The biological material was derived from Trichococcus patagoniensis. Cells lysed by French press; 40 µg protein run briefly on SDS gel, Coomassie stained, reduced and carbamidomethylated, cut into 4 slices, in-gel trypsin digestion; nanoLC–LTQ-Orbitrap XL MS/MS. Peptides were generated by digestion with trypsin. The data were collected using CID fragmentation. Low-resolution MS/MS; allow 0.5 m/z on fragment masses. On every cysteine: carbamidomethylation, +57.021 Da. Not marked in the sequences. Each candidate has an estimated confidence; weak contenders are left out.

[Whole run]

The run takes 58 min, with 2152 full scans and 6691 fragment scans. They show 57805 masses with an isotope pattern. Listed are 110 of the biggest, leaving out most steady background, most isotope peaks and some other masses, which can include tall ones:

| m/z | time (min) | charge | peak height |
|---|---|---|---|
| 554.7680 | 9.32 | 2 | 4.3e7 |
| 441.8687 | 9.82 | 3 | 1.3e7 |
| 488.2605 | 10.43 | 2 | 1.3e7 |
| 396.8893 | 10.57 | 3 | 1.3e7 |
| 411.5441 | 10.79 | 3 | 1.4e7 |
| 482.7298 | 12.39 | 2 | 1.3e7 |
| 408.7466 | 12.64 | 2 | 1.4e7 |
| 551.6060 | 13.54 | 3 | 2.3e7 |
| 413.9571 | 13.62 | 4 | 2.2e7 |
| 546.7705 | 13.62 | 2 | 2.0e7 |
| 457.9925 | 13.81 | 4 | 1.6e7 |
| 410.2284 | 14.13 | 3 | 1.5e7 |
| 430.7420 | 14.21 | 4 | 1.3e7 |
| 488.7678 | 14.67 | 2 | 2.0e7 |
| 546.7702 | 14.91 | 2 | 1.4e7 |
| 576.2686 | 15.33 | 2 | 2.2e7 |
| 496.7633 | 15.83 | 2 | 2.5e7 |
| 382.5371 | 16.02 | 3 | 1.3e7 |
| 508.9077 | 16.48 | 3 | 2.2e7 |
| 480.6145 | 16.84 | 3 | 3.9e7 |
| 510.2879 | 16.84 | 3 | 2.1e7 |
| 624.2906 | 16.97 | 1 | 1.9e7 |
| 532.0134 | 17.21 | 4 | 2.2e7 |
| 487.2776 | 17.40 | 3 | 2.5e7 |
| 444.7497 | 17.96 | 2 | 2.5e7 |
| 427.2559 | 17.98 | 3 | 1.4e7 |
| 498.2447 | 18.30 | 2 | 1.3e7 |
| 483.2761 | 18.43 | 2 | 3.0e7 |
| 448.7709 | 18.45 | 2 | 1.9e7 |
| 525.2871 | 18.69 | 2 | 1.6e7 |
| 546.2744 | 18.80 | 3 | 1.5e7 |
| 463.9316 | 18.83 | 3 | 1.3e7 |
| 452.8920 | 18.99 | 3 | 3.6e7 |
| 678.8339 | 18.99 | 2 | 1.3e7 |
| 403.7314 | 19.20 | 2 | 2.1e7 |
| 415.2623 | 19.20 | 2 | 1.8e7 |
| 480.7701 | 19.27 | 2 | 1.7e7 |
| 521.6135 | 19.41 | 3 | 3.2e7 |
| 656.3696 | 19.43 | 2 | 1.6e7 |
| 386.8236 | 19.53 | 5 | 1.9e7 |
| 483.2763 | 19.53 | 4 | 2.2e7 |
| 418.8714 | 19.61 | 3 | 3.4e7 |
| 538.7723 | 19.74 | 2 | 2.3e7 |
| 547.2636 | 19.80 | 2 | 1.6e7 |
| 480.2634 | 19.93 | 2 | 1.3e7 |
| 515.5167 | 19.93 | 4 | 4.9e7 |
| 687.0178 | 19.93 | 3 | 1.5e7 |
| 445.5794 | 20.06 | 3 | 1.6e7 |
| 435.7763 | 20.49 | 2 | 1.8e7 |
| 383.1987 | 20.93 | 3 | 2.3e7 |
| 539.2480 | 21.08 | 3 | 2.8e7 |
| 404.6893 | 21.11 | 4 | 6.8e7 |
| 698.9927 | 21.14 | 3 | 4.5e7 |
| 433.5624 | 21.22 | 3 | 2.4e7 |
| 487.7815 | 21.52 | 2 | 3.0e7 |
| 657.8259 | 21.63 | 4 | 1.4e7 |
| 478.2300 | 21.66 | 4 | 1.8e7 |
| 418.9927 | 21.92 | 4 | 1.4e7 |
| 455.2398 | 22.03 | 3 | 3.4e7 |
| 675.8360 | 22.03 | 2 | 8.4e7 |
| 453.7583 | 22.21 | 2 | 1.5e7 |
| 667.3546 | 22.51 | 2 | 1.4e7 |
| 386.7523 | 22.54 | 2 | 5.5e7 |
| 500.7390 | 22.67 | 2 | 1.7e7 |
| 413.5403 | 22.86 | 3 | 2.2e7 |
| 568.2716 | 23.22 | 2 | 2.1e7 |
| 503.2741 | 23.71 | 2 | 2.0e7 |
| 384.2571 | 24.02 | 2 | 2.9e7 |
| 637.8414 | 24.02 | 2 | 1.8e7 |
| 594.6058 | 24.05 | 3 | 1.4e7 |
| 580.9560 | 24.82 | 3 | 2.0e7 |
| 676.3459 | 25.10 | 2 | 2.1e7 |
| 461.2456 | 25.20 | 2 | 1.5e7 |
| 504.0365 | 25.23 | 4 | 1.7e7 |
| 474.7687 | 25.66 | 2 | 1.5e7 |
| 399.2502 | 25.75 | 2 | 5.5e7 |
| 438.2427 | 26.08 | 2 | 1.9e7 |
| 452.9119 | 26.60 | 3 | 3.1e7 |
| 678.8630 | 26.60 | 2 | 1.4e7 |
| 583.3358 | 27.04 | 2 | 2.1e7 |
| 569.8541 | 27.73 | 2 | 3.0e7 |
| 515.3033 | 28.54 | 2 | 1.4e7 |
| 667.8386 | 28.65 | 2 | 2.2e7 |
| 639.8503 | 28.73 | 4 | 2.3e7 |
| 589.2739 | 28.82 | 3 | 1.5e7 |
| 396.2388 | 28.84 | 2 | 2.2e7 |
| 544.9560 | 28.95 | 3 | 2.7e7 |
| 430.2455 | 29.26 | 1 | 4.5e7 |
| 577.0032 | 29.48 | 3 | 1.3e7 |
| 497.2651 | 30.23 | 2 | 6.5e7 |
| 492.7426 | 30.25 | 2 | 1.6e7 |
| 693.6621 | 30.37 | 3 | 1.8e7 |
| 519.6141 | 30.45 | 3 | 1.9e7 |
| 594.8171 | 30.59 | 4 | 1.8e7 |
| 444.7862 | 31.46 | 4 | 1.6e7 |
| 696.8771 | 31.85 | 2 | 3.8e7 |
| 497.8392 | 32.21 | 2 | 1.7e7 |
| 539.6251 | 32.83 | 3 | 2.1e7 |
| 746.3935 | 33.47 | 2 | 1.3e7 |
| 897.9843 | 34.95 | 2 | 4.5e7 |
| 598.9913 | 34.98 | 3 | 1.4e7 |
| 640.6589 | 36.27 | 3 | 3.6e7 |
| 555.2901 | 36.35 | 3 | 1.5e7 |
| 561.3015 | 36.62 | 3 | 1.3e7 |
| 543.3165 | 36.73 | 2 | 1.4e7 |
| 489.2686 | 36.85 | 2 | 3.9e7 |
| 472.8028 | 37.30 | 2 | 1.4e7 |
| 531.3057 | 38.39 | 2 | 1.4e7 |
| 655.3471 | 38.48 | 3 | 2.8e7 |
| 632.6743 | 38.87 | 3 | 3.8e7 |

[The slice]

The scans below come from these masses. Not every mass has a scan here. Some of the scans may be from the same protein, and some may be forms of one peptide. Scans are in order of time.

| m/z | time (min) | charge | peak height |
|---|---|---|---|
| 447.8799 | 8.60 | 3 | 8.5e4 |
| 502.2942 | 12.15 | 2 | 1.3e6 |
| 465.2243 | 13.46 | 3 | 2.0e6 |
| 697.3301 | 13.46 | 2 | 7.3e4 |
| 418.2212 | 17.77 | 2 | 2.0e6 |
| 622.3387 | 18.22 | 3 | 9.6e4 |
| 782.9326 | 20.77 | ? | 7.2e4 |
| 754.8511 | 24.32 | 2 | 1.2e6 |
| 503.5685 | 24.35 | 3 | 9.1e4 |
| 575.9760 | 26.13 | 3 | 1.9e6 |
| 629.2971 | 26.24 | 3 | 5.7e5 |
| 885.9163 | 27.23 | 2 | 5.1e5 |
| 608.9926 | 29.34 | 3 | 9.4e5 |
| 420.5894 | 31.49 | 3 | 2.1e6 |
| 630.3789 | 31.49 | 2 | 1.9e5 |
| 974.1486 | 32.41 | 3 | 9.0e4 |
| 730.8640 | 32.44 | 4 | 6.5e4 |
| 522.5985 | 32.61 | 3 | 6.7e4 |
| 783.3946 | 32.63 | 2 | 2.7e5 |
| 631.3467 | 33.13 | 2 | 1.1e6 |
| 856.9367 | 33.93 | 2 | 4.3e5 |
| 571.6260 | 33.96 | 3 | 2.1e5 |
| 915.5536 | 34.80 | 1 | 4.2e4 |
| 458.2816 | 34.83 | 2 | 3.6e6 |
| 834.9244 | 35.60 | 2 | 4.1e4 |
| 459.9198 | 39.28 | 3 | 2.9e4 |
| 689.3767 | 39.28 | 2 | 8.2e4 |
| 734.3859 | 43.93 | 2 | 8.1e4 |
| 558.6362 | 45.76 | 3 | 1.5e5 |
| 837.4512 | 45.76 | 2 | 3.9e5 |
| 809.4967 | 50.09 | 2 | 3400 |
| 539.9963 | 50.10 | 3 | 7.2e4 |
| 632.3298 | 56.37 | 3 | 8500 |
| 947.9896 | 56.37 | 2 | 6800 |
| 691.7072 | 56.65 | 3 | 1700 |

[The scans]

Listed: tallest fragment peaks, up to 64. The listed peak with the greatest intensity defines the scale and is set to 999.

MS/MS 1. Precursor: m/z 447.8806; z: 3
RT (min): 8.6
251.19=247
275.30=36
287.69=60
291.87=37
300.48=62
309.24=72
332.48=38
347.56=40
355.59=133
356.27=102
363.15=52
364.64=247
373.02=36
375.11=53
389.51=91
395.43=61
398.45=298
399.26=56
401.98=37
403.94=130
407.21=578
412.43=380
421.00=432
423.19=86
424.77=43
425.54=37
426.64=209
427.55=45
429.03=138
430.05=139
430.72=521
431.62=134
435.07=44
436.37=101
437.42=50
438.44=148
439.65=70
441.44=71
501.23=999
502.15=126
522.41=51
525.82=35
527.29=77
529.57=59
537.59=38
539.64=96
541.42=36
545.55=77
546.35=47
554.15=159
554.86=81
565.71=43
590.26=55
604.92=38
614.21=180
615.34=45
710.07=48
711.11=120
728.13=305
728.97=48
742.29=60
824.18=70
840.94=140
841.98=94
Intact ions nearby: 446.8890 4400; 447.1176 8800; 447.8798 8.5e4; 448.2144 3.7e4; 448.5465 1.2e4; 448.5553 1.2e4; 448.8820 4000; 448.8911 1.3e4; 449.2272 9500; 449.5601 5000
Explained peaks:
403.94  y(4)
501.23  y(5)
251.19  y(5)^2+
614.21  y(6)
742.29  y(7)
429.03  b(4)
300.48  b(6)^2+
728.13  b(7)
364.64  b(7)^2+
421.00  b(8)^2+
355.59  b(7)-18^2+
502.15  y(5) M+1
615.34  y(6) M+1
728.97  b(7) M+1
Top candidate: SM[Oxidation]GHNGQIPEGAK
Posterior probability: 0.99
From: 6-phospho-beta-glucosidase (C8U37_11658, A0A2T5IFV2)

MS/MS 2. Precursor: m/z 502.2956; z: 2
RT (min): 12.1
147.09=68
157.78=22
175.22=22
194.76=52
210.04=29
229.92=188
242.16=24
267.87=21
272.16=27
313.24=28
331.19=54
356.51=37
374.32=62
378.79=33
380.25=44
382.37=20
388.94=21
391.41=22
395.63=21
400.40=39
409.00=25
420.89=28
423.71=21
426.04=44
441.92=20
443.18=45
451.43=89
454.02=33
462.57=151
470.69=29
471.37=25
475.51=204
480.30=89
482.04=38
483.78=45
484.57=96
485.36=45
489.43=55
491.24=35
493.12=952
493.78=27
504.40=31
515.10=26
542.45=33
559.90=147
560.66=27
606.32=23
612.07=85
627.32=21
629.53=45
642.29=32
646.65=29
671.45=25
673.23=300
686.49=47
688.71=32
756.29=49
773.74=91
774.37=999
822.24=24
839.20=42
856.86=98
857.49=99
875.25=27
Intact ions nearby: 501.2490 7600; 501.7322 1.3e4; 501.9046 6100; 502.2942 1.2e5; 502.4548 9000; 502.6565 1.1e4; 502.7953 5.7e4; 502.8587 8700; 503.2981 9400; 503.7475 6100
Explained peaks:
147.09  y(1)
374.32  y(3)
489.43  y(4)
673.23  y(6)
774.37  y(7)
229.92  b(2)
331.19  b(3)
857.49  b(8)
313.24  b(3)-18
493.12  prec-18^2+
Top candidate: TQTLADKVK
Posterior probability: 0.99
From: Peptide chain release factor 3 (prfC, A0A2T5IQZ9)

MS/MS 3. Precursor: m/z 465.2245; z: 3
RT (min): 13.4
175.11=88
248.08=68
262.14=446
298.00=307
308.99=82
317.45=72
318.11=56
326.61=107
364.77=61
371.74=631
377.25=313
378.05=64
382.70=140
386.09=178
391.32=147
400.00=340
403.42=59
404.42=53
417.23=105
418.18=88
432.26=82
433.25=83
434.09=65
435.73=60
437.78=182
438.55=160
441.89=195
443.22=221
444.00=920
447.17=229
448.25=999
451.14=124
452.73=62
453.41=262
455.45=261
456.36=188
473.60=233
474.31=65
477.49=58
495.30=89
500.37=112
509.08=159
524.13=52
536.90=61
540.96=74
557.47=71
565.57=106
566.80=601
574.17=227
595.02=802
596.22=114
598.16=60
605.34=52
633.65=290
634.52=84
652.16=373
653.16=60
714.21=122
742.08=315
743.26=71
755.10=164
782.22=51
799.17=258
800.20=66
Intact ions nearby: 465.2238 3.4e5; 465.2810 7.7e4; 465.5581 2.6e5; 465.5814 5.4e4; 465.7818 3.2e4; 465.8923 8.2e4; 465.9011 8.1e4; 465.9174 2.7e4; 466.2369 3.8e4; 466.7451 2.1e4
Explained peaks:
175.11  y(1)
262.14  y(2)
377.25  y(3)
448.25  y(4)
595.02  y(5)
298.00  y(5)^2+
742.08  y(6)
371.74  y(6)^2+
435.73  y(7)^2+
536.90  y(9)^2+
605.34  y(10)^2+
524.13  b(5)
652.16  b(6)
326.61  b(6)^2+
799.17  b(7)
400.00  b(7)^2+
473.60  b(8)^2+
509.08  b(9)^2+
566.80  b(10)^2+
782.22  b(7)-17
596.22  y(5) M+1
653.16  b(6) M+1
743.26  y(6) M+1
800.20  b(7) M+1
Top candidate: LAHTTQFM[Oxidation]ADSR
Posterior probability: 0.99
From: Peptide chain release factor 3 (prfC, A0A2T5IQZ9)

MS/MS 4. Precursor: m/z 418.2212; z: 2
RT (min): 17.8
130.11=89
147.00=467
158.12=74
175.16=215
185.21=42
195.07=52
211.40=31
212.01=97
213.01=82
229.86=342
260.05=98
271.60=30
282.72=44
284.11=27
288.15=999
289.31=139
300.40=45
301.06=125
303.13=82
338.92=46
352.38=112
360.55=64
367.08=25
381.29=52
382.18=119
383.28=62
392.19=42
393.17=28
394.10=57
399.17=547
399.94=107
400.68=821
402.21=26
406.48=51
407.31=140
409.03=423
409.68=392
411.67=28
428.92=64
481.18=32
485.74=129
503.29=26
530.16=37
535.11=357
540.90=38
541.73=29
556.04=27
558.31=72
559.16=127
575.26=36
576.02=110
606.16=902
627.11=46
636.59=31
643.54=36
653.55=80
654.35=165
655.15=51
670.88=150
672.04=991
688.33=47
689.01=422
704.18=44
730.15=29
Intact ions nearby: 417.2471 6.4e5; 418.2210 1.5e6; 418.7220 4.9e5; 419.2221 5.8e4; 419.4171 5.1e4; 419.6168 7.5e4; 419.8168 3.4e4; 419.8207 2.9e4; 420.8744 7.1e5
Explained peaks:
147.00  y(1)
260.05  y(2)
535.11  y(4)
606.16  y(5)
360.55  y(6)^2+
229.86  b(2)
301.06  b(3)
428.92  b(4)
576.02  b(5)
689.01  b(6)
212.01  b(2)-18
409.03  prec-18^2+
Top candidate: DNAQFIK
Posterior probability: 0.99
From: Inosine-5'-monophosphate dehydrogenase (guaB, A0A2T5IIF9)

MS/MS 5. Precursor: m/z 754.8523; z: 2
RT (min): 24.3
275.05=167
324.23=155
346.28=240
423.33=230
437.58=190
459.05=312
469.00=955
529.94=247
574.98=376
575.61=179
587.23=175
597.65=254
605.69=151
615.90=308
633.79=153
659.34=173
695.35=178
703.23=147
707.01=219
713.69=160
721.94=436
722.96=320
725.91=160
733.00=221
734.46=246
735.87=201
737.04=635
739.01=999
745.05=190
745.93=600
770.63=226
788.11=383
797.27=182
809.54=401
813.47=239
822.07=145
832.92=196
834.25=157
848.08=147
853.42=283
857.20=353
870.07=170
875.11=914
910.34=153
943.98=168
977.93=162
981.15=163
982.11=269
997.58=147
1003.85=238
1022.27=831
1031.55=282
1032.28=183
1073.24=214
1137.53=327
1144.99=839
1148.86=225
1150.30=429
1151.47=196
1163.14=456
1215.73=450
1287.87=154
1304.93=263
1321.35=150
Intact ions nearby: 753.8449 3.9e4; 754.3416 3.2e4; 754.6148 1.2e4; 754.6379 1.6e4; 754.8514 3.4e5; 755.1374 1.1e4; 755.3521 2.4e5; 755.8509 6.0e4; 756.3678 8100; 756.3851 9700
Explained peaks:
275.05  y(3)
459.05  y(5)
529.94  y(6)
659.34  y(7)
788.11  y(8)
875.11  y(9)
1022.27  y(10)
1137.53  y(11)
633.79  b(6)
1163.14  b(11)
469.00  b(5)-18
615.90  b(6)-18
745.93  prec-18^2+
Top candidate: EAGNDFSEEAIAAGK
Posterior probability: 0.99
From: Peptide chain release factor 3 (prfC, A0A2T5IQZ9)

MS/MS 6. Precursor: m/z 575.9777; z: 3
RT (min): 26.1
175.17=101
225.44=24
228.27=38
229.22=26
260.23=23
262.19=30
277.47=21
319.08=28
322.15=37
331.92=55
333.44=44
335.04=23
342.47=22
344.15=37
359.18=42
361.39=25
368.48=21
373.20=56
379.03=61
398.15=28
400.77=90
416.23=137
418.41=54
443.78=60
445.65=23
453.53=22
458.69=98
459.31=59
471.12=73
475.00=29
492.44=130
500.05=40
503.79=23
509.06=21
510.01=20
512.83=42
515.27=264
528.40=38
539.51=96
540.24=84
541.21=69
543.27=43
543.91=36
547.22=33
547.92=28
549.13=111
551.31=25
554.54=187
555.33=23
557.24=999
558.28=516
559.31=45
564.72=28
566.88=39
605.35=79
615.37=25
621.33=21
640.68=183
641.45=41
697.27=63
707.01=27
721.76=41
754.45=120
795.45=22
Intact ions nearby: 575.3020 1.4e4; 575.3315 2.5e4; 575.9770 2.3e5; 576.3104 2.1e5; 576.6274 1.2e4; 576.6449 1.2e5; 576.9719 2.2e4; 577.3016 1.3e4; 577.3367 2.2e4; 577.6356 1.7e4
Explained peaks:
175.17  y(1)
615.37  y(6)
492.44  y(10)^2+
549.13  y(11)^2+
640.68  y(13)^2+
754.45  y(15)^2+
400.77  b(8)^2+
540.24  y(11)-17^2+ or y(11)-18^2+
Top candidate: M[Oxidation]ANLAIIGSHSVNGVAR
Posterior probability: 0.99
From: Alpha-1,4 glucan phosphorylase (C8U37_105122, A0A2T5IN29)

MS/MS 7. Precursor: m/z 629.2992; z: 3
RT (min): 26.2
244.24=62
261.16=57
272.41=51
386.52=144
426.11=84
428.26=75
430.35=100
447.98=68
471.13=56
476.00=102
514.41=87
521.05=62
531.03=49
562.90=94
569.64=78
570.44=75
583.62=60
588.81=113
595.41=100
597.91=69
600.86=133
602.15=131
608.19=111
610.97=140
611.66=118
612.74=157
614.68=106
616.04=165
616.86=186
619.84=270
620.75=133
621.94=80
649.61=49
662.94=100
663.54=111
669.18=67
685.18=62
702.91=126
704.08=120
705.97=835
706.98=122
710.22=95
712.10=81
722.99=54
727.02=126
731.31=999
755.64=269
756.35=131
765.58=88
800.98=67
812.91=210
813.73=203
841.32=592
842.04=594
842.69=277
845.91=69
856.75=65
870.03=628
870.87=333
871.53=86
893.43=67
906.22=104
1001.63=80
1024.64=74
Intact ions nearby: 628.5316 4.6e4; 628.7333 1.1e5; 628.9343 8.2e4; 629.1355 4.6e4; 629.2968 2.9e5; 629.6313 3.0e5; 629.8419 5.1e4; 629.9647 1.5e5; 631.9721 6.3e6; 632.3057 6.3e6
Explained peaks:
588.81  y(10)^2+
705.97  y(12)^2+
471.13  y(12)^3+
755.64  y(13)^2+
812.91  y(14)^2+
841.32  y(15)^2+
870.03  y(16)^2+
710.22  b(7)
244.24  b(3)-18
Top candidate: FGGDVSFTQEDGDSRLR
Posterior probability: 0.99
From: Alpha-1,4 glucan phosphorylase (C8U37_105122, A0A2T5IN29)

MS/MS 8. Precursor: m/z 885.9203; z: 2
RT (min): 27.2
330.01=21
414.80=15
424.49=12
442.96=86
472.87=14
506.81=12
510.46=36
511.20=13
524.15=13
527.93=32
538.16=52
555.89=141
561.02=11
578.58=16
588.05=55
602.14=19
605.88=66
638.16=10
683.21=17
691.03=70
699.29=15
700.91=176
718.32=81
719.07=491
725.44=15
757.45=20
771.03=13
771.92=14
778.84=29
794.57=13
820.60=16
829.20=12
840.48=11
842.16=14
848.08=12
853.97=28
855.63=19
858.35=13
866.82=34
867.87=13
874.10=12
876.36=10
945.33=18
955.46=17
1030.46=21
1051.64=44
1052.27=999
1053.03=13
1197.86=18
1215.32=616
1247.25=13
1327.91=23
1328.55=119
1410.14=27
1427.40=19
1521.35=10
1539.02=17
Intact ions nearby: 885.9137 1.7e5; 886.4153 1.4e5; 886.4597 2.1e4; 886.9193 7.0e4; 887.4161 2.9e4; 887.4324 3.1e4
Explained peaks:
1052.27  y(9)
1215.32  y(10)
1328.55  y(11)
778.84  y(13)^2+
442.96  b(4)
555.89  b(5)
719.07  b(6)
538.16  b(5)-18
700.91  b(6)-18
527.93  a(5)
691.03  a(6)
Top candidate: ITEVLYPDDSNYEGR
Posterior probability: 0.99
From: Alpha-1,4 glucan phosphorylase (C8U37_105122, A0A2T5IN29)

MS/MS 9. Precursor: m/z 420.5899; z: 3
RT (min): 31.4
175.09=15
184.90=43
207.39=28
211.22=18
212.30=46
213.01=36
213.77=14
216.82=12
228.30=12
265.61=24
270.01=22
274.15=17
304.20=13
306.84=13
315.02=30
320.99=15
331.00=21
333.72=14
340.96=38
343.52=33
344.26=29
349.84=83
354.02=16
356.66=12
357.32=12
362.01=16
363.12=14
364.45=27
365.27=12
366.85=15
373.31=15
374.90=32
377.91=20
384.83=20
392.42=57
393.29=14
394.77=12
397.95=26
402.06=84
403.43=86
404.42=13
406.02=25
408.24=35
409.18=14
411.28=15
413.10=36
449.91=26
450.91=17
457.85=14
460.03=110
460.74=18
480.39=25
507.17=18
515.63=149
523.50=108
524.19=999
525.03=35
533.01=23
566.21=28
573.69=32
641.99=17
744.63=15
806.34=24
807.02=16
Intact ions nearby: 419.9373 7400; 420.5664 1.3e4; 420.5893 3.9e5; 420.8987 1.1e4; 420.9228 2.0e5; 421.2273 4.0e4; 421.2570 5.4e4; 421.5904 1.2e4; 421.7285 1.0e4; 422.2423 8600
Explained peaks:
806.34  y(6)
403.43  y(6)^2+
460.03  y(7)^2+
524.19  y(8)^2+
349.84  y(8)^3+
515.63  y(8)-18^2+ or y(8)-17^2+
Top candidate: LVQIFENIKR
Posterior probability: 0.98
From: Cell division protein FtsA (ftsA, A0A2T5IR26)

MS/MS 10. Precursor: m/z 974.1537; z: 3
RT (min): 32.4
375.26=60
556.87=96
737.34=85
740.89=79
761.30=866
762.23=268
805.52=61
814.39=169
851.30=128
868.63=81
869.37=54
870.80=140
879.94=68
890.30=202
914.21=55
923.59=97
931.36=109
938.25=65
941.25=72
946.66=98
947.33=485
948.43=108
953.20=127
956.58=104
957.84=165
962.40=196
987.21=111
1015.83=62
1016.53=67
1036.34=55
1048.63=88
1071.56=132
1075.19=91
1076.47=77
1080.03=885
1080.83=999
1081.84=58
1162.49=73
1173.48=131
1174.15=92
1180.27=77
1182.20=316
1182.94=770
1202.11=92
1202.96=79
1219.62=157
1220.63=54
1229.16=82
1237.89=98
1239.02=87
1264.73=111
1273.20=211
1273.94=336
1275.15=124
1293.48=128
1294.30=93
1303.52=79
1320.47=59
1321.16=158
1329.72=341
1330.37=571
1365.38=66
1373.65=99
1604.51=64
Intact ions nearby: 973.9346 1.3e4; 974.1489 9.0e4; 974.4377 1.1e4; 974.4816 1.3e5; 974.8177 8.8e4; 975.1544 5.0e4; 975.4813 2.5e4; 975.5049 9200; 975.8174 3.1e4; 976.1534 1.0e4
Explained peaks:
375.26  y(3)
761.30  y(7)
890.30  y(8)
947.33  y(9)
1320.47  y(13)
740.89  y(14)^2+
814.39  y(15)^2+
1182.94  y(22)^2+
931.36  y(26)^3+
851.30  b(15)^2+
879.94  b(16)^2+
923.59  b(17)^2+
987.21  b(18)^2+
1015.83  b(19)^2+
1080.83  b(20)^2+
1237.89  b(23)^2+
1273.94  b(24)^2+
1330.37  b(25)^2+
1373.65  b(26)^2+
1303.52  y(13)-17
1173.48  y(22)-18^2+
1071.56  b(20)-18^2+
1229.16  b(23)-18^2+
1264.73  b(24)-18^2+
1321.16  b(25)-18^2+
870.80  y(16)^2+ or b(16)-18^2+
762.23  y(7) M+1
948.43  y(9) M+1
Top candidate: ELNSLPADKVLIM[Oxidation]CTGSQGEPM[Oxidation]AALSR
Posterior probability: 0.99
From: Ribonuclease J (rnj, A0A2T5IRA8)

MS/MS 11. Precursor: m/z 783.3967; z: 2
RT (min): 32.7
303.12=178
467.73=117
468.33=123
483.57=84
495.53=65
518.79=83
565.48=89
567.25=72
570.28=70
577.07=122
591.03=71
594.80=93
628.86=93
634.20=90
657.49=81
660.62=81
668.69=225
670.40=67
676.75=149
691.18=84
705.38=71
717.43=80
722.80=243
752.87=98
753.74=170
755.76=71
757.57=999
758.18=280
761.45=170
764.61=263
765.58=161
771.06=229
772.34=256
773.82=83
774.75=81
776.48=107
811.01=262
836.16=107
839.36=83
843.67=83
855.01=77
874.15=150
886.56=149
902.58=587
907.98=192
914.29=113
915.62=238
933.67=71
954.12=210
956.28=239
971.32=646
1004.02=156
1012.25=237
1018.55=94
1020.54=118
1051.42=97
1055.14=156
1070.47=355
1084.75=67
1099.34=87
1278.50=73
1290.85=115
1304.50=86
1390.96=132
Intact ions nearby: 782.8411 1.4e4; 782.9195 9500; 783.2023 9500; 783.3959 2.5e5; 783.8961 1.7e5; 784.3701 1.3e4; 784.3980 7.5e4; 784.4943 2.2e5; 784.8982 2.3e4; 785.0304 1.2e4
Explained peaks:
772.34  y(6)
914.29  y(8)
971.32  y(9)
1070.47  y(10)
1278.50  b(13)
577.07  b(6)-18
634.20  b(7)-18
705.38  b(8)-18
567.25  a(6)
Top candidate: SGMGYVGAANLQELR
Posterior probability: 0.99
From: Inosine-5'-monophosphate dehydrogenase (guaB, A0A2T5IIF9)

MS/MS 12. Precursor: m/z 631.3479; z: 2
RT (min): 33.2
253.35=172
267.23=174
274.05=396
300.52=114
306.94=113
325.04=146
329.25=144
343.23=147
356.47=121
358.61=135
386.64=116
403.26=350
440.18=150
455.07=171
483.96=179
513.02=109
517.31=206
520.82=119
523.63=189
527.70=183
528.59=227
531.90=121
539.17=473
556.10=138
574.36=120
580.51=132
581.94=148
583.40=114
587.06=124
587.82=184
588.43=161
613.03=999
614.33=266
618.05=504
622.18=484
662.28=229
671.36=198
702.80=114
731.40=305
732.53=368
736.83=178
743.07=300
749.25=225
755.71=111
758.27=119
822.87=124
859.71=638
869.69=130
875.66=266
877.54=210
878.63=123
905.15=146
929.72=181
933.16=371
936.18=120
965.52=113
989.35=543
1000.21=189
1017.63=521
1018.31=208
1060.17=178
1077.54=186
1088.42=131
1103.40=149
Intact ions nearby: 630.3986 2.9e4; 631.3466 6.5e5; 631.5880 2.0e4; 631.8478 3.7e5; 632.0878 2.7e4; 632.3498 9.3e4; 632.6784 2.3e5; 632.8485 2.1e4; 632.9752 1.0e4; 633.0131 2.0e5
Explained peaks:
662.28  y(6)
933.16  y(9)
523.63  y(10)^2+
1103.40  y(11)
329.25  b(4)
671.36  b(8)
905.15  b(10)
1018.31  b(11)
622.18  prec-18^2+
Top candidate: TGGLGDVAYALPK
Posterior probability: 0.99
From: Glycogen synthase (glgA, A0A2T5IN53)

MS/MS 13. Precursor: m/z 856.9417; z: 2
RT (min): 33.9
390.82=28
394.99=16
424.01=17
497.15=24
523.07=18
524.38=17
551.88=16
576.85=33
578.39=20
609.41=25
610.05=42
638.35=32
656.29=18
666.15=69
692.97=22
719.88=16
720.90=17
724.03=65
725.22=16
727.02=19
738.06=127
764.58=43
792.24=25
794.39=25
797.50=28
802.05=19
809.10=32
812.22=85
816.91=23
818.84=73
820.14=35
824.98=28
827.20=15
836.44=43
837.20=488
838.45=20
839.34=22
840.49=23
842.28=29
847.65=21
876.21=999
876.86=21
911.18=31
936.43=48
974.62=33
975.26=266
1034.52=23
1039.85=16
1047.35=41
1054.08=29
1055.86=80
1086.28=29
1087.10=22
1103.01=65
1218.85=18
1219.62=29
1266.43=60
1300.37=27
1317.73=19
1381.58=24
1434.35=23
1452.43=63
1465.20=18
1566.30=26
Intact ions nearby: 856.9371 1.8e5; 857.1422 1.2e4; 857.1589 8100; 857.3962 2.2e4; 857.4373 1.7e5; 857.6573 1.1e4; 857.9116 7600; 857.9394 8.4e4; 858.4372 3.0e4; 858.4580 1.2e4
Explained peaks:
394.99  y(3)
666.15  y(6)
876.21  y(8)
975.26  y(9)
1266.43  y(11)
1381.58  y(12)
1452.43  y(13)
610.05  b(5)
738.06  b(6)
837.20  b(7)
1047.35  b(9)
820.14  b(7)-17
1300.37  b(12)-18
Top candidate: FIADYQVPIGDVM[Oxidation]TK
Posterior probability: 0.99
From: Inosine-5'-monophosphate dehydrogenase (guaB, A0A2T5IIF9)

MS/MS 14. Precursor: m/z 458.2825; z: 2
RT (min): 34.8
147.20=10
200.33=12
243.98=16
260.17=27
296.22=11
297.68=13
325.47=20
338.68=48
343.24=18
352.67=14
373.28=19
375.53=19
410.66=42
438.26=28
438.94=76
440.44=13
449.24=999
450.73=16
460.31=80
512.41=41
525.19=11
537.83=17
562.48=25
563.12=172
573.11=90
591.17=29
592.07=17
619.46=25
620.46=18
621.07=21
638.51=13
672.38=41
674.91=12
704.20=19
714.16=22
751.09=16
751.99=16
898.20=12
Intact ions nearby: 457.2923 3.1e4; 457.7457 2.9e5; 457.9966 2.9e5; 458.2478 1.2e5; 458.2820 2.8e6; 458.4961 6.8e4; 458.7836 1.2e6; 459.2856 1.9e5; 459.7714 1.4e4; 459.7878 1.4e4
Explained peaks:
260.17  y(2)
373.28  y(3)
460.31  y(4)
672.38  y(6)
438.26  b(4)-18
449.24  prec-18^2+
Top candidate: QDVISLLK
Posterior probability: 0.99
From: Ribonuclease J (rnj, A0A2T5IRA8)

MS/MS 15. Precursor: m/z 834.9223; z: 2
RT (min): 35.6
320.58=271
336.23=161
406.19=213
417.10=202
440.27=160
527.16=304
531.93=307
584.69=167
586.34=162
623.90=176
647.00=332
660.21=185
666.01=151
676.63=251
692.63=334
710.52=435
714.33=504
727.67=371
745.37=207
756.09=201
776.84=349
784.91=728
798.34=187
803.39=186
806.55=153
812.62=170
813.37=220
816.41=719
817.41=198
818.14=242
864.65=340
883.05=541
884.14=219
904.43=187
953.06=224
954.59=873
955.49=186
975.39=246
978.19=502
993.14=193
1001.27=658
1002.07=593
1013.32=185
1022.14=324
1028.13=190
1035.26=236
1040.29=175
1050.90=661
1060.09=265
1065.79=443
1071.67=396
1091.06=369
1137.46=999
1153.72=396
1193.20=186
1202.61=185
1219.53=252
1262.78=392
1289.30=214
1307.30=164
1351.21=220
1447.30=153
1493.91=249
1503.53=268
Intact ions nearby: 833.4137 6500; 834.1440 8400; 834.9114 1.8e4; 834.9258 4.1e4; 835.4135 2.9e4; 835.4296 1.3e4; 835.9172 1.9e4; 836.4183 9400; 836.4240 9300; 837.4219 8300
Explained peaks:
1022.14  y(10)
1137.46  y(11)
1307.30  y(13)
727.67  y(14)^2+
531.93  b(5)
647.00  b(6)
904.43  b(9)
1289.30  y(13)-18
1447.30  b(14)-18
Top candidate: TLM[Oxidation]AVDSAVM[Oxidation]VIDSGK
Posterior probability: 0.90
From: Peptide chain release factor 3 (prfC, A0A2T5IQZ9)

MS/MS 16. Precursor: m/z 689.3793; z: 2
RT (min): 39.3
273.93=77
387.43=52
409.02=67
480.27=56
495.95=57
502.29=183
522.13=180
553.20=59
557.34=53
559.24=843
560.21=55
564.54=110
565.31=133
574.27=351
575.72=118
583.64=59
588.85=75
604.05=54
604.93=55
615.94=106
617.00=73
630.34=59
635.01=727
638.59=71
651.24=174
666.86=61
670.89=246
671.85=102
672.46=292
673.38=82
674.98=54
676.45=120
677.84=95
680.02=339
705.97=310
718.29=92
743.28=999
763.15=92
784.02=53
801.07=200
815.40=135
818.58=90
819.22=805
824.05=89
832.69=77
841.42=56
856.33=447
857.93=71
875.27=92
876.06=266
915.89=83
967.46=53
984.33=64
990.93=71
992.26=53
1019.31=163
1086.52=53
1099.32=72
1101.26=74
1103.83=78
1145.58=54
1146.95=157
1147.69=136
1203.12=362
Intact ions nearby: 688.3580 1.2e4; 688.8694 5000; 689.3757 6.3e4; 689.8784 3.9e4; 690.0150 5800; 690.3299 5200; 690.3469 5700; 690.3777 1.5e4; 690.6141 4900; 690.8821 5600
Explained peaks:
273.93  y(2)
502.29  y(4)
559.24  y(5)
672.46  y(6)
743.28  y(7)
856.33  y(8)
1019.31  y(9)
1147.69  y(10)
574.27  y(10)^2+
522.13  b(4)
635.01  b(5)
705.97  b(6)
819.22  b(7)
876.06  b(8)
565.31  y(10)-18^2+
1086.52  b(10)-18
680.02  prec-18^2+
560.21  y(5) M+1
673.38  y(6) M+1
Top candidate: TEQYIALGDLVR
Posterior probability: 0.99
From: Alpha-1,4 glucan phosphorylase (C8U37_105122, A0A2T5IN29)

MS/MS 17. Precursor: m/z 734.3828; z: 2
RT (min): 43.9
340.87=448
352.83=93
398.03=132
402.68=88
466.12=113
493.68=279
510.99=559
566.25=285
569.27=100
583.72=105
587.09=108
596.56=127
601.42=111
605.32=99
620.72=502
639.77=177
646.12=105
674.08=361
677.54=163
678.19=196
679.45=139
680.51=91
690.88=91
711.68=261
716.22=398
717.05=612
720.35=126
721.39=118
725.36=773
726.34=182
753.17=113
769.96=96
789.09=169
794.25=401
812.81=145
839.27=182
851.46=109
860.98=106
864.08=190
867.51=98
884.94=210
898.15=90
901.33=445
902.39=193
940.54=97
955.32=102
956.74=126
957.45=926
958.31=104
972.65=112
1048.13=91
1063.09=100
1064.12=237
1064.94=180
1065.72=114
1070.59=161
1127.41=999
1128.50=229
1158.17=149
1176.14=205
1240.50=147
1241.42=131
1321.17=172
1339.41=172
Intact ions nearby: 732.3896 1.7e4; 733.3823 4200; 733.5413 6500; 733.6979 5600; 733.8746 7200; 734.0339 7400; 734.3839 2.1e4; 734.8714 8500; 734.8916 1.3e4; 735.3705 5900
Explained peaks:
566.25  y(4)
679.45  y(5)
794.25  y(6)
957.45  y(7)
1070.59  y(8)
1127.41  y(9)
1240.50  y(10)
620.72  y(10)^2+
677.54  y(11)^2+
340.87  b(3)
398.03  b(4)
510.99  b(5)
674.08  b(6)
725.36  prec-18^2+
958.31  y(7) M+1
1128.50  y(9) M+1
1241.42  y(10) M+1
Top candidate: NLLGLYDIYNNR
Posterior probability: 0.99
From: Peptide chain release factor 3 (prfC, A0A2T5IQZ9)

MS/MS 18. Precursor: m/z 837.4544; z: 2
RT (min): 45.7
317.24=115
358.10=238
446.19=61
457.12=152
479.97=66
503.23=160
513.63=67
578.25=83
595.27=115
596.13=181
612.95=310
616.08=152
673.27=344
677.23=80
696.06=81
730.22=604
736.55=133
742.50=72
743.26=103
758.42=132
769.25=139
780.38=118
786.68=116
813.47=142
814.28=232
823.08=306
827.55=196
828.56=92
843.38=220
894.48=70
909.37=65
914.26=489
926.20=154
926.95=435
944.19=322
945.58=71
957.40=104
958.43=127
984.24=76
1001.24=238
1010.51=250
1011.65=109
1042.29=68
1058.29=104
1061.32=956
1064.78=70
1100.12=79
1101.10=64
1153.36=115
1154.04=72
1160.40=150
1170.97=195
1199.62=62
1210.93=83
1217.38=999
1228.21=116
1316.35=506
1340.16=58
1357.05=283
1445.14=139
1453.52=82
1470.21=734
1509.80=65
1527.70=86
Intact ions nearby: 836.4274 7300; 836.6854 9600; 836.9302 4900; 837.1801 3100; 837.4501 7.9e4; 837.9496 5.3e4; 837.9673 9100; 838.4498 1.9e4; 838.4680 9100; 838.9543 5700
Explained peaks:
446.19  y(4)
503.23  y(5)
616.08  y(6)
673.27  y(7)
730.22  y(8)
843.38  y(9)
914.26  y(10)
1061.32  y(11)
1160.40  y(12)
1217.38  y(13)
1316.35  y(14)
780.38  y(16)^2+
358.10  b(3)
457.12  b(4)
612.95  b(6)
944.19  b(9)
1001.24  b(10)
1058.29  b(11)
1228.21  b(13)
1527.70  b(16)
1199.62  y(13)-18
596.13  b(6)-17
743.26  b(7)-17
926.20  b(9)-18
984.24  b(10)-17
1153.36  b(12)-18
1453.52  b(15)-17
Top candidate: NNEVGVFALGGLGEIGK
Posterior probability: 0.99
From: Ribonuclease J (rnj, A0A2T5IRA8)

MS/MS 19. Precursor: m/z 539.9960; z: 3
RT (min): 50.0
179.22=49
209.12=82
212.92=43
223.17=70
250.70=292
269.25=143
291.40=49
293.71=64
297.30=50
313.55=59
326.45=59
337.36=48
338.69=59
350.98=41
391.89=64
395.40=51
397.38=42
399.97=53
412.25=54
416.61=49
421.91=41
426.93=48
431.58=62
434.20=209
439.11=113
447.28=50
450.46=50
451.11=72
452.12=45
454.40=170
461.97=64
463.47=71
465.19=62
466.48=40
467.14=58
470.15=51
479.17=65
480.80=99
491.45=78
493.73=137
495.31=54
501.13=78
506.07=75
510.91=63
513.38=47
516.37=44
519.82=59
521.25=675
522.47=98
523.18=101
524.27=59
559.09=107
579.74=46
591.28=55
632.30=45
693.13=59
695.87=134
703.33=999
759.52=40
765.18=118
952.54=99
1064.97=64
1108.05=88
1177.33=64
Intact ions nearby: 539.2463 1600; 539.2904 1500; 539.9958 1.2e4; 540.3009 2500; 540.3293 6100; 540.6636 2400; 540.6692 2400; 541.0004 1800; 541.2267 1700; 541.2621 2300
Explained peaks:
454.40  y(4)
952.54  y(10)
703.33  y(14)^2+
434.20  b(8)^2+
Top candidate: VINLLLEAGAAVIHGK
Posterior probability: 0.90
From: Ribonuclease J (rnj, A0A2T5IRA8)

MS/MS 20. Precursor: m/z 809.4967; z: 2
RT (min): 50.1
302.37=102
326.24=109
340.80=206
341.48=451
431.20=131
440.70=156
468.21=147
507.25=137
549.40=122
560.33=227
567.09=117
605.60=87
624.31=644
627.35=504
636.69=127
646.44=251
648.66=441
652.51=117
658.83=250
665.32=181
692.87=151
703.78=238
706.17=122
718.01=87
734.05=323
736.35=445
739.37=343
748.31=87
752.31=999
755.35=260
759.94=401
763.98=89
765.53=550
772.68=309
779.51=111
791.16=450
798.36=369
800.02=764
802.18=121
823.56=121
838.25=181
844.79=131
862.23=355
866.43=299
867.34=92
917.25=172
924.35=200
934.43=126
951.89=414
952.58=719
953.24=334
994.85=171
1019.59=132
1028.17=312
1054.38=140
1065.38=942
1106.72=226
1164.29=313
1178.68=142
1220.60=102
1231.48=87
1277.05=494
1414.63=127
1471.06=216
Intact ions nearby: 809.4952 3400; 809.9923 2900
Explained peaks:
624.31  y(6)
752.31  y(8)
823.56  y(9)
952.58  y(10)
1065.38  y(11)
1178.68  y(12)
646.44  y(13)^2+
759.94  y(15)^2+
866.43  b(8)
1414.63  b(14)
736.35  b(15)^2+
934.43  y(10)-18
800.02  prec-18^2+
867.34  b(8) M+1
Top candidate: VINLLLEAGAAVIHGK
Posterior probability: 0.99
From: Ribonuclease J (rnj, A0A2T5IRA8)

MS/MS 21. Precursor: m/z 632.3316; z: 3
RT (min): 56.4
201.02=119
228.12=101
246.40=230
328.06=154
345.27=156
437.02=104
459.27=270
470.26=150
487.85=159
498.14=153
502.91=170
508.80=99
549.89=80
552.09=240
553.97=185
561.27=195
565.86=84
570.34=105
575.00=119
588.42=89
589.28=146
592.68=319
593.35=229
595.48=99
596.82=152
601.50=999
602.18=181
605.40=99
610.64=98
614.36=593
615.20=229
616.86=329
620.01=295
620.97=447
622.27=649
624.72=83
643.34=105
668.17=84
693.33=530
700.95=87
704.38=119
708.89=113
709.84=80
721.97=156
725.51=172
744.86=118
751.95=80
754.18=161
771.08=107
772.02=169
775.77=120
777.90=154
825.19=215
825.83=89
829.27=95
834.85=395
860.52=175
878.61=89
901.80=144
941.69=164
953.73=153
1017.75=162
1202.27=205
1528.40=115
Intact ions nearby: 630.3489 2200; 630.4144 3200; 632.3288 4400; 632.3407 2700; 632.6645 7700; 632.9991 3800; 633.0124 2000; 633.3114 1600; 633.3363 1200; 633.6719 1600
Explained peaks:
345.27  y(3)
459.27  y(4)
622.27  y(5)
693.33  y(6)
878.61  y(8)
553.97  y(10)^2+
610.64  y(11)^2+
704.38  y(13)^2+
775.77  b(14)^2+
825.83  b(15)^2+
228.12  y(2)-18
470.26  b(4)-18
592.68  b(11)-18^2+
601.50  b(11)^2+ or y(11)-18^2+
Top candidate: M[Oxidation]NLLSTLLDNAAYNVAR
Posterior probability: 0.99
From: Phenylalanine--tRNA ligase beta subunit (pheT, A0A2T5IKM8)

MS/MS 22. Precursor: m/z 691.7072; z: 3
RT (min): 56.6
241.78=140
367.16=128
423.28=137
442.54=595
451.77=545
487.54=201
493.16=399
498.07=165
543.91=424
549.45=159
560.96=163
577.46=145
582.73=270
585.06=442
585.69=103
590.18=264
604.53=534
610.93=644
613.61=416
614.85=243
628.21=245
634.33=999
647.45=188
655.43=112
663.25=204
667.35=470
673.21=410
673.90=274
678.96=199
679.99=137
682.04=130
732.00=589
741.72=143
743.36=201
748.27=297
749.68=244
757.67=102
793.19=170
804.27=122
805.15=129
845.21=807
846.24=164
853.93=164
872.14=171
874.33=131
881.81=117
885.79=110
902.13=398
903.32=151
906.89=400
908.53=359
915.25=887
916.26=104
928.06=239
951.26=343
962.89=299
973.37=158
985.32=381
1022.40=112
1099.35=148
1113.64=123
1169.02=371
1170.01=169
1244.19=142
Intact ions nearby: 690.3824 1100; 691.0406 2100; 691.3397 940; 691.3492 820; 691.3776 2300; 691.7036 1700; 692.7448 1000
Explained peaks: none
Top candidate: unidentified

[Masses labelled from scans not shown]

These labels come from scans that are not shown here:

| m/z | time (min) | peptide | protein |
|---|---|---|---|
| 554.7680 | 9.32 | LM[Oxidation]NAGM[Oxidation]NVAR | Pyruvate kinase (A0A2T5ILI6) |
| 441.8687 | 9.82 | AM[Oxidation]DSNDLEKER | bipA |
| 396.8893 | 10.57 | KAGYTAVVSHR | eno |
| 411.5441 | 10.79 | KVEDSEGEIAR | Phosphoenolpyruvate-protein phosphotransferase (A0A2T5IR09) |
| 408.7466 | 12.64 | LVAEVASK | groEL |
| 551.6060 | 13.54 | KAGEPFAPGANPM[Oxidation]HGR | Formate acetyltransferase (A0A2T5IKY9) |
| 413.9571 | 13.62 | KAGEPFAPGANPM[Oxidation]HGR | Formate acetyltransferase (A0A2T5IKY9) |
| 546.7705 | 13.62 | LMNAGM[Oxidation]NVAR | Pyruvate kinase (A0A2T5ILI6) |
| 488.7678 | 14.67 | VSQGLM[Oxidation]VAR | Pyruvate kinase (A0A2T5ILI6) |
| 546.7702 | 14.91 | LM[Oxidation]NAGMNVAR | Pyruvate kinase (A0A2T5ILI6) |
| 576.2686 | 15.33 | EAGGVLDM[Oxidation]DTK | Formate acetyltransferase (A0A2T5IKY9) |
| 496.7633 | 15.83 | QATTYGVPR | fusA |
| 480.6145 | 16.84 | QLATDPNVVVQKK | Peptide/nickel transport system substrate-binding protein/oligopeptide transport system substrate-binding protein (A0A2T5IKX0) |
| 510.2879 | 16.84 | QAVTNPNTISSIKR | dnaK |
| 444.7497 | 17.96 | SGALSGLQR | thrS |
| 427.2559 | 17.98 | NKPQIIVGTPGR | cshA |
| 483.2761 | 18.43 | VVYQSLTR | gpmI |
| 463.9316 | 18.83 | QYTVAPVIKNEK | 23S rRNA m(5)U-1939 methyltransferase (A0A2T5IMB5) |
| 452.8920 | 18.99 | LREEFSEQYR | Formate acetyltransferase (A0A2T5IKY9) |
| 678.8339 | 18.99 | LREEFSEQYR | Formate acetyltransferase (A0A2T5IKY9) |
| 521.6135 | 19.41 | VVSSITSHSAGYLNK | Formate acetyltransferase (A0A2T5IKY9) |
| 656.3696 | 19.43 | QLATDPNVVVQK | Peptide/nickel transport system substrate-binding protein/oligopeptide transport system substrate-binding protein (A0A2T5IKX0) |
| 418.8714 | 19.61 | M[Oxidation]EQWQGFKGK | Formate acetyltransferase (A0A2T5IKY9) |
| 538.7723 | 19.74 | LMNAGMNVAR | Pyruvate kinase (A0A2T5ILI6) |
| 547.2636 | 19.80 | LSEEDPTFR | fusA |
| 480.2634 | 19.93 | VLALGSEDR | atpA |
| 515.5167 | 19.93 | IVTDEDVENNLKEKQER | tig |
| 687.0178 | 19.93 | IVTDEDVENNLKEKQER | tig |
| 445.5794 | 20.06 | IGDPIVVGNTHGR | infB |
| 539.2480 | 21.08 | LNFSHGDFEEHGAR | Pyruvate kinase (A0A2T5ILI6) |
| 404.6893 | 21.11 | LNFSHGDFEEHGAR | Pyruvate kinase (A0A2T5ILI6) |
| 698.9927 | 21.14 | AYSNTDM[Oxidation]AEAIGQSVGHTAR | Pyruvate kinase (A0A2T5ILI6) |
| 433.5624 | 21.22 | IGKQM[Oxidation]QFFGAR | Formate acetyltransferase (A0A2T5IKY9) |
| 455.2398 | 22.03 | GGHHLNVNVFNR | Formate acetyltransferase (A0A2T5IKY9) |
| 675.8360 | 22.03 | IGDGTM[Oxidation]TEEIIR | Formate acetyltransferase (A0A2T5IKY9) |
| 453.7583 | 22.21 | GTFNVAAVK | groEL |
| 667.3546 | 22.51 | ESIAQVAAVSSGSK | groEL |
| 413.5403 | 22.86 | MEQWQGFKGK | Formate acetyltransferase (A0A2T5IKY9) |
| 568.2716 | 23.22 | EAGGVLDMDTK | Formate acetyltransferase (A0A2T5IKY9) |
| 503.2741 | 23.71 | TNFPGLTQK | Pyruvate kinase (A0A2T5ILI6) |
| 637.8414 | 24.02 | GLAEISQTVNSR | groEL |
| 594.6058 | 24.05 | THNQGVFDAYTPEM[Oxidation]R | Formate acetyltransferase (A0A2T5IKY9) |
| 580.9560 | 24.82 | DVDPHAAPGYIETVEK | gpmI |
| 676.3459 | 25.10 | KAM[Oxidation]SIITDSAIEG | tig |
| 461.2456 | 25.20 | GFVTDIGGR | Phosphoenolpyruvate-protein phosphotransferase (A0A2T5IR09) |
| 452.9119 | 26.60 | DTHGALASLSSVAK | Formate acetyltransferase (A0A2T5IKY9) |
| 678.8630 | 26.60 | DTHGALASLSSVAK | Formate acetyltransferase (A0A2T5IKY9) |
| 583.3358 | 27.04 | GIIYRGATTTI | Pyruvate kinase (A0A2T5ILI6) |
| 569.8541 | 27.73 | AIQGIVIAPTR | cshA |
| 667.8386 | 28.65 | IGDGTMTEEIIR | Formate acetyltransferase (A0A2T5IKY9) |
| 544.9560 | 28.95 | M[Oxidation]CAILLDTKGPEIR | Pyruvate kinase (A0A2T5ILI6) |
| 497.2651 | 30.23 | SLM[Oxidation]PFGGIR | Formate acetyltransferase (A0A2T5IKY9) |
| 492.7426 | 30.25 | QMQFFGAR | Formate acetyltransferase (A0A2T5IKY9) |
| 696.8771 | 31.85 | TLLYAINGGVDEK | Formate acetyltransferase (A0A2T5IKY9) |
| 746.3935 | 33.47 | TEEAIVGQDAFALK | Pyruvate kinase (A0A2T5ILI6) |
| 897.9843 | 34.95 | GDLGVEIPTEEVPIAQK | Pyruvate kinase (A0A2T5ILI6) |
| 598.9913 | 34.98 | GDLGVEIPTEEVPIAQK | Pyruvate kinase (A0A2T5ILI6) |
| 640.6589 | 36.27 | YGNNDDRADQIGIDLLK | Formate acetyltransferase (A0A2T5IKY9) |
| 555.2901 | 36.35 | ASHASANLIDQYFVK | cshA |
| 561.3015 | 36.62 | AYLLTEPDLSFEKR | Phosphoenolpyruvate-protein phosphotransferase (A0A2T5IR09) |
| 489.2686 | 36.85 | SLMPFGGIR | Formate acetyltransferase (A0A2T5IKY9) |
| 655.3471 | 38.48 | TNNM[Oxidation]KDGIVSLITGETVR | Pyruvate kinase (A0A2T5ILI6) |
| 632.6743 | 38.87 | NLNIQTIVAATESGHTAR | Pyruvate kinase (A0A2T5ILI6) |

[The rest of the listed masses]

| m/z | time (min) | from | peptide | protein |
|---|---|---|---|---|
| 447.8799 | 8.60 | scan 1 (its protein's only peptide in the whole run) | SM[Oxidation]GHNGQIPEGAK | 6-phospho-beta-glucosidase (A0A2T5IFV2) (rests on one peptide) |
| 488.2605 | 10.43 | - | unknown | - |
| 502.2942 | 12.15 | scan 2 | TQTLADKVK | prfC |
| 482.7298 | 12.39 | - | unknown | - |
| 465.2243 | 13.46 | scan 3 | LAHTTQFM[Oxidation]ADSR | prfC |
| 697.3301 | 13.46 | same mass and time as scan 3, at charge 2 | LAHTTQFM[Oxidation]ADSR | prfC |
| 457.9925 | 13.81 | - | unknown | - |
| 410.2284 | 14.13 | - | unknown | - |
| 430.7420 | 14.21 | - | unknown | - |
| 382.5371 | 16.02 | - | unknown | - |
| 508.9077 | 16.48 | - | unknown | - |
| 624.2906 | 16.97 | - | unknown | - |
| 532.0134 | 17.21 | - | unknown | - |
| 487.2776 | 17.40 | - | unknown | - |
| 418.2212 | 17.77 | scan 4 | DNAQFIK | guaB |
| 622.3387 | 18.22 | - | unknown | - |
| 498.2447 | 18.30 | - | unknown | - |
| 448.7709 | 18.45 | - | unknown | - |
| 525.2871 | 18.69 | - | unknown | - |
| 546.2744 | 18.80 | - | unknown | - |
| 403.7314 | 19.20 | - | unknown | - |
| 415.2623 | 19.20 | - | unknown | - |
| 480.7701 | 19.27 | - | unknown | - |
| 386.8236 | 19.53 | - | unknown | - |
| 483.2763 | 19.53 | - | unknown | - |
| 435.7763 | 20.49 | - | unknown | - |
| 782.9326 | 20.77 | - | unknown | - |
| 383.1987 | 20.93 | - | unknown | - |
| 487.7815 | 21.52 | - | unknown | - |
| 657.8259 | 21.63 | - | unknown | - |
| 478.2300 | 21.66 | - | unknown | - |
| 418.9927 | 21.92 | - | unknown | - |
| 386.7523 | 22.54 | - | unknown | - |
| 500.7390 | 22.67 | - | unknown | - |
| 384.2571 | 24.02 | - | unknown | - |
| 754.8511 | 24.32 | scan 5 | EAGNDFSEEAIAAGK | prfC |
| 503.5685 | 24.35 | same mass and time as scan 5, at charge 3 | EAGNDFSEEAIAAGK | prfC |
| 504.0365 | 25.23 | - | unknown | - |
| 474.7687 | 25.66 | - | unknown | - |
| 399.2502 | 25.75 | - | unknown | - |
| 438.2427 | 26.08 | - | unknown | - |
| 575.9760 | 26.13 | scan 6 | M[Oxidation]ANLAIIGSHSVNGVAR | Alpha-1,4 glucan phosphorylase (A0A2T5IN29) |
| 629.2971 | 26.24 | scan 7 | FGGDVSFTQEDGDSRLR | Alpha-1,4 glucan phosphorylase (A0A2T5IN29) |
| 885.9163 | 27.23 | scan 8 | ITEVLYPDDSNYEGR | Alpha-1,4 glucan phosphorylase (A0A2T5IN29) |
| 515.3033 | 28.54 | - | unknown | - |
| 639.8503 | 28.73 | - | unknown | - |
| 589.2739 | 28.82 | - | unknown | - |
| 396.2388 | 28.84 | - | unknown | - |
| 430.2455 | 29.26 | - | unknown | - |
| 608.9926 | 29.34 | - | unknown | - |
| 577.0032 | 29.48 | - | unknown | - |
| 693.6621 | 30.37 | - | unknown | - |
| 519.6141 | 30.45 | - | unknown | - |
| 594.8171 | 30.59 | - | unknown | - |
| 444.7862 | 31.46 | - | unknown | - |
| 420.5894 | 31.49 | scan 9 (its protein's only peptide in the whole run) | LVQIFENIKR | ftsA (rests on one peptide) |
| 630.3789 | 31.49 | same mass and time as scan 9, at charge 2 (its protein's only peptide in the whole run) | LVQIFENIKR | ftsA (rests on one peptide) |
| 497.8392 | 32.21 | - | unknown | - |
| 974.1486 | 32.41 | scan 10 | ELNSLPADKVLIM[Oxidation]CTGSQGEPM[Oxidation]AALSR | rnj |
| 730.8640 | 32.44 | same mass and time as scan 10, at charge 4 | ELNSLPADKVLIM[Oxidation]CTGSQGEPM[Oxidation]AALSR | rnj |
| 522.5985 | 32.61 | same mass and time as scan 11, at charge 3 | SGMGYVGAANLQELR | guaB |
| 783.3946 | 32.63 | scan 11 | SGMGYVGAANLQELR | guaB |
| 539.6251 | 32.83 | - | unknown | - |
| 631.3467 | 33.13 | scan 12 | TGGLGDVAYALPK | glgA |
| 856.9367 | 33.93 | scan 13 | FIADYQVPIGDVM[Oxidation]TK | guaB |
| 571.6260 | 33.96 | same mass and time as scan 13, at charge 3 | FIADYQVPIGDVM[Oxidation]TK | guaB |
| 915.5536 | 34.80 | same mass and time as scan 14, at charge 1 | QDVISLLK | rnj |
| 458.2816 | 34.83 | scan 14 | QDVISLLK | rnj |
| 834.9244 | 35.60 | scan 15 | TLM[Oxidation]AVDSAVM[Oxidation]VIDSGK | prfC |
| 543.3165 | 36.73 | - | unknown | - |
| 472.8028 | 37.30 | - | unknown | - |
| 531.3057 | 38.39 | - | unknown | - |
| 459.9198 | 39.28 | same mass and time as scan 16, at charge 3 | TEQYIALGDLVR | Alpha-1,4 glucan phosphorylase (A0A2T5IN29) |
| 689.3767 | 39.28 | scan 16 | TEQYIALGDLVR | Alpha-1,4 glucan phosphorylase (A0A2T5IN29) |
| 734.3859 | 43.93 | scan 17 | NLLGLYDIYNNR | prfC |
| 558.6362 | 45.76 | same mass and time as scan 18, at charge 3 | NNEVGVFALGGLGEIGK | rnj |
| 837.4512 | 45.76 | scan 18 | NNEVGVFALGGLGEIGK | rnj |
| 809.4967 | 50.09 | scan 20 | VINLLLEAGAAVIHGK | rnj |
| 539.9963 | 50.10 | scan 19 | VINLLLEAGAAVIHGK | rnj |
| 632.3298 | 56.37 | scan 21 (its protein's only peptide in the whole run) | M[Oxidation]NLLSTLLDNAAYNVAR | pheT (rests on one peptide) |
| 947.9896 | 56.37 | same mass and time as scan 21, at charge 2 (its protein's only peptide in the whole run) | M[Oxidation]NLLSTLLDNAAYNVAR | pheT (rests on one peptide) |
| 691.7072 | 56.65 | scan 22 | unknown | - |

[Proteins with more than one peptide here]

- Scans 2, 3, 5, 15 and 17: 5 peptides of Peptide chain release factor 3 (prfC, A0A2T5IQZ9). These scans cover residues 2-10, 101-116, 177-188, 235-249 and 342-353 of its 525 residues.
- Scans 4, 11 and 13: 3 peptides of Inosine-5'-monophosphate dehydrogenase (guaB, A0A2T5IIF9). These scans cover residues 147-161 and 446-467 of its 494 residues.
- Scans 6, 7, 8 and 16: 4 peptides of Alpha-1,4 glucan phosphorylase (C8U37_105122, A0A2T5IN29). These scans cover residues 30-41, 183-199, 255-269 and 408-424 of its 799 residues.
- Scans 10, 14, 18, 19 and 20: 4 peptides of Ribonuclease J (rnj, A0A2T5IRA8). These scans cover residues 7-23, 286-312, 346-361 and 512-519 of its 558 residues.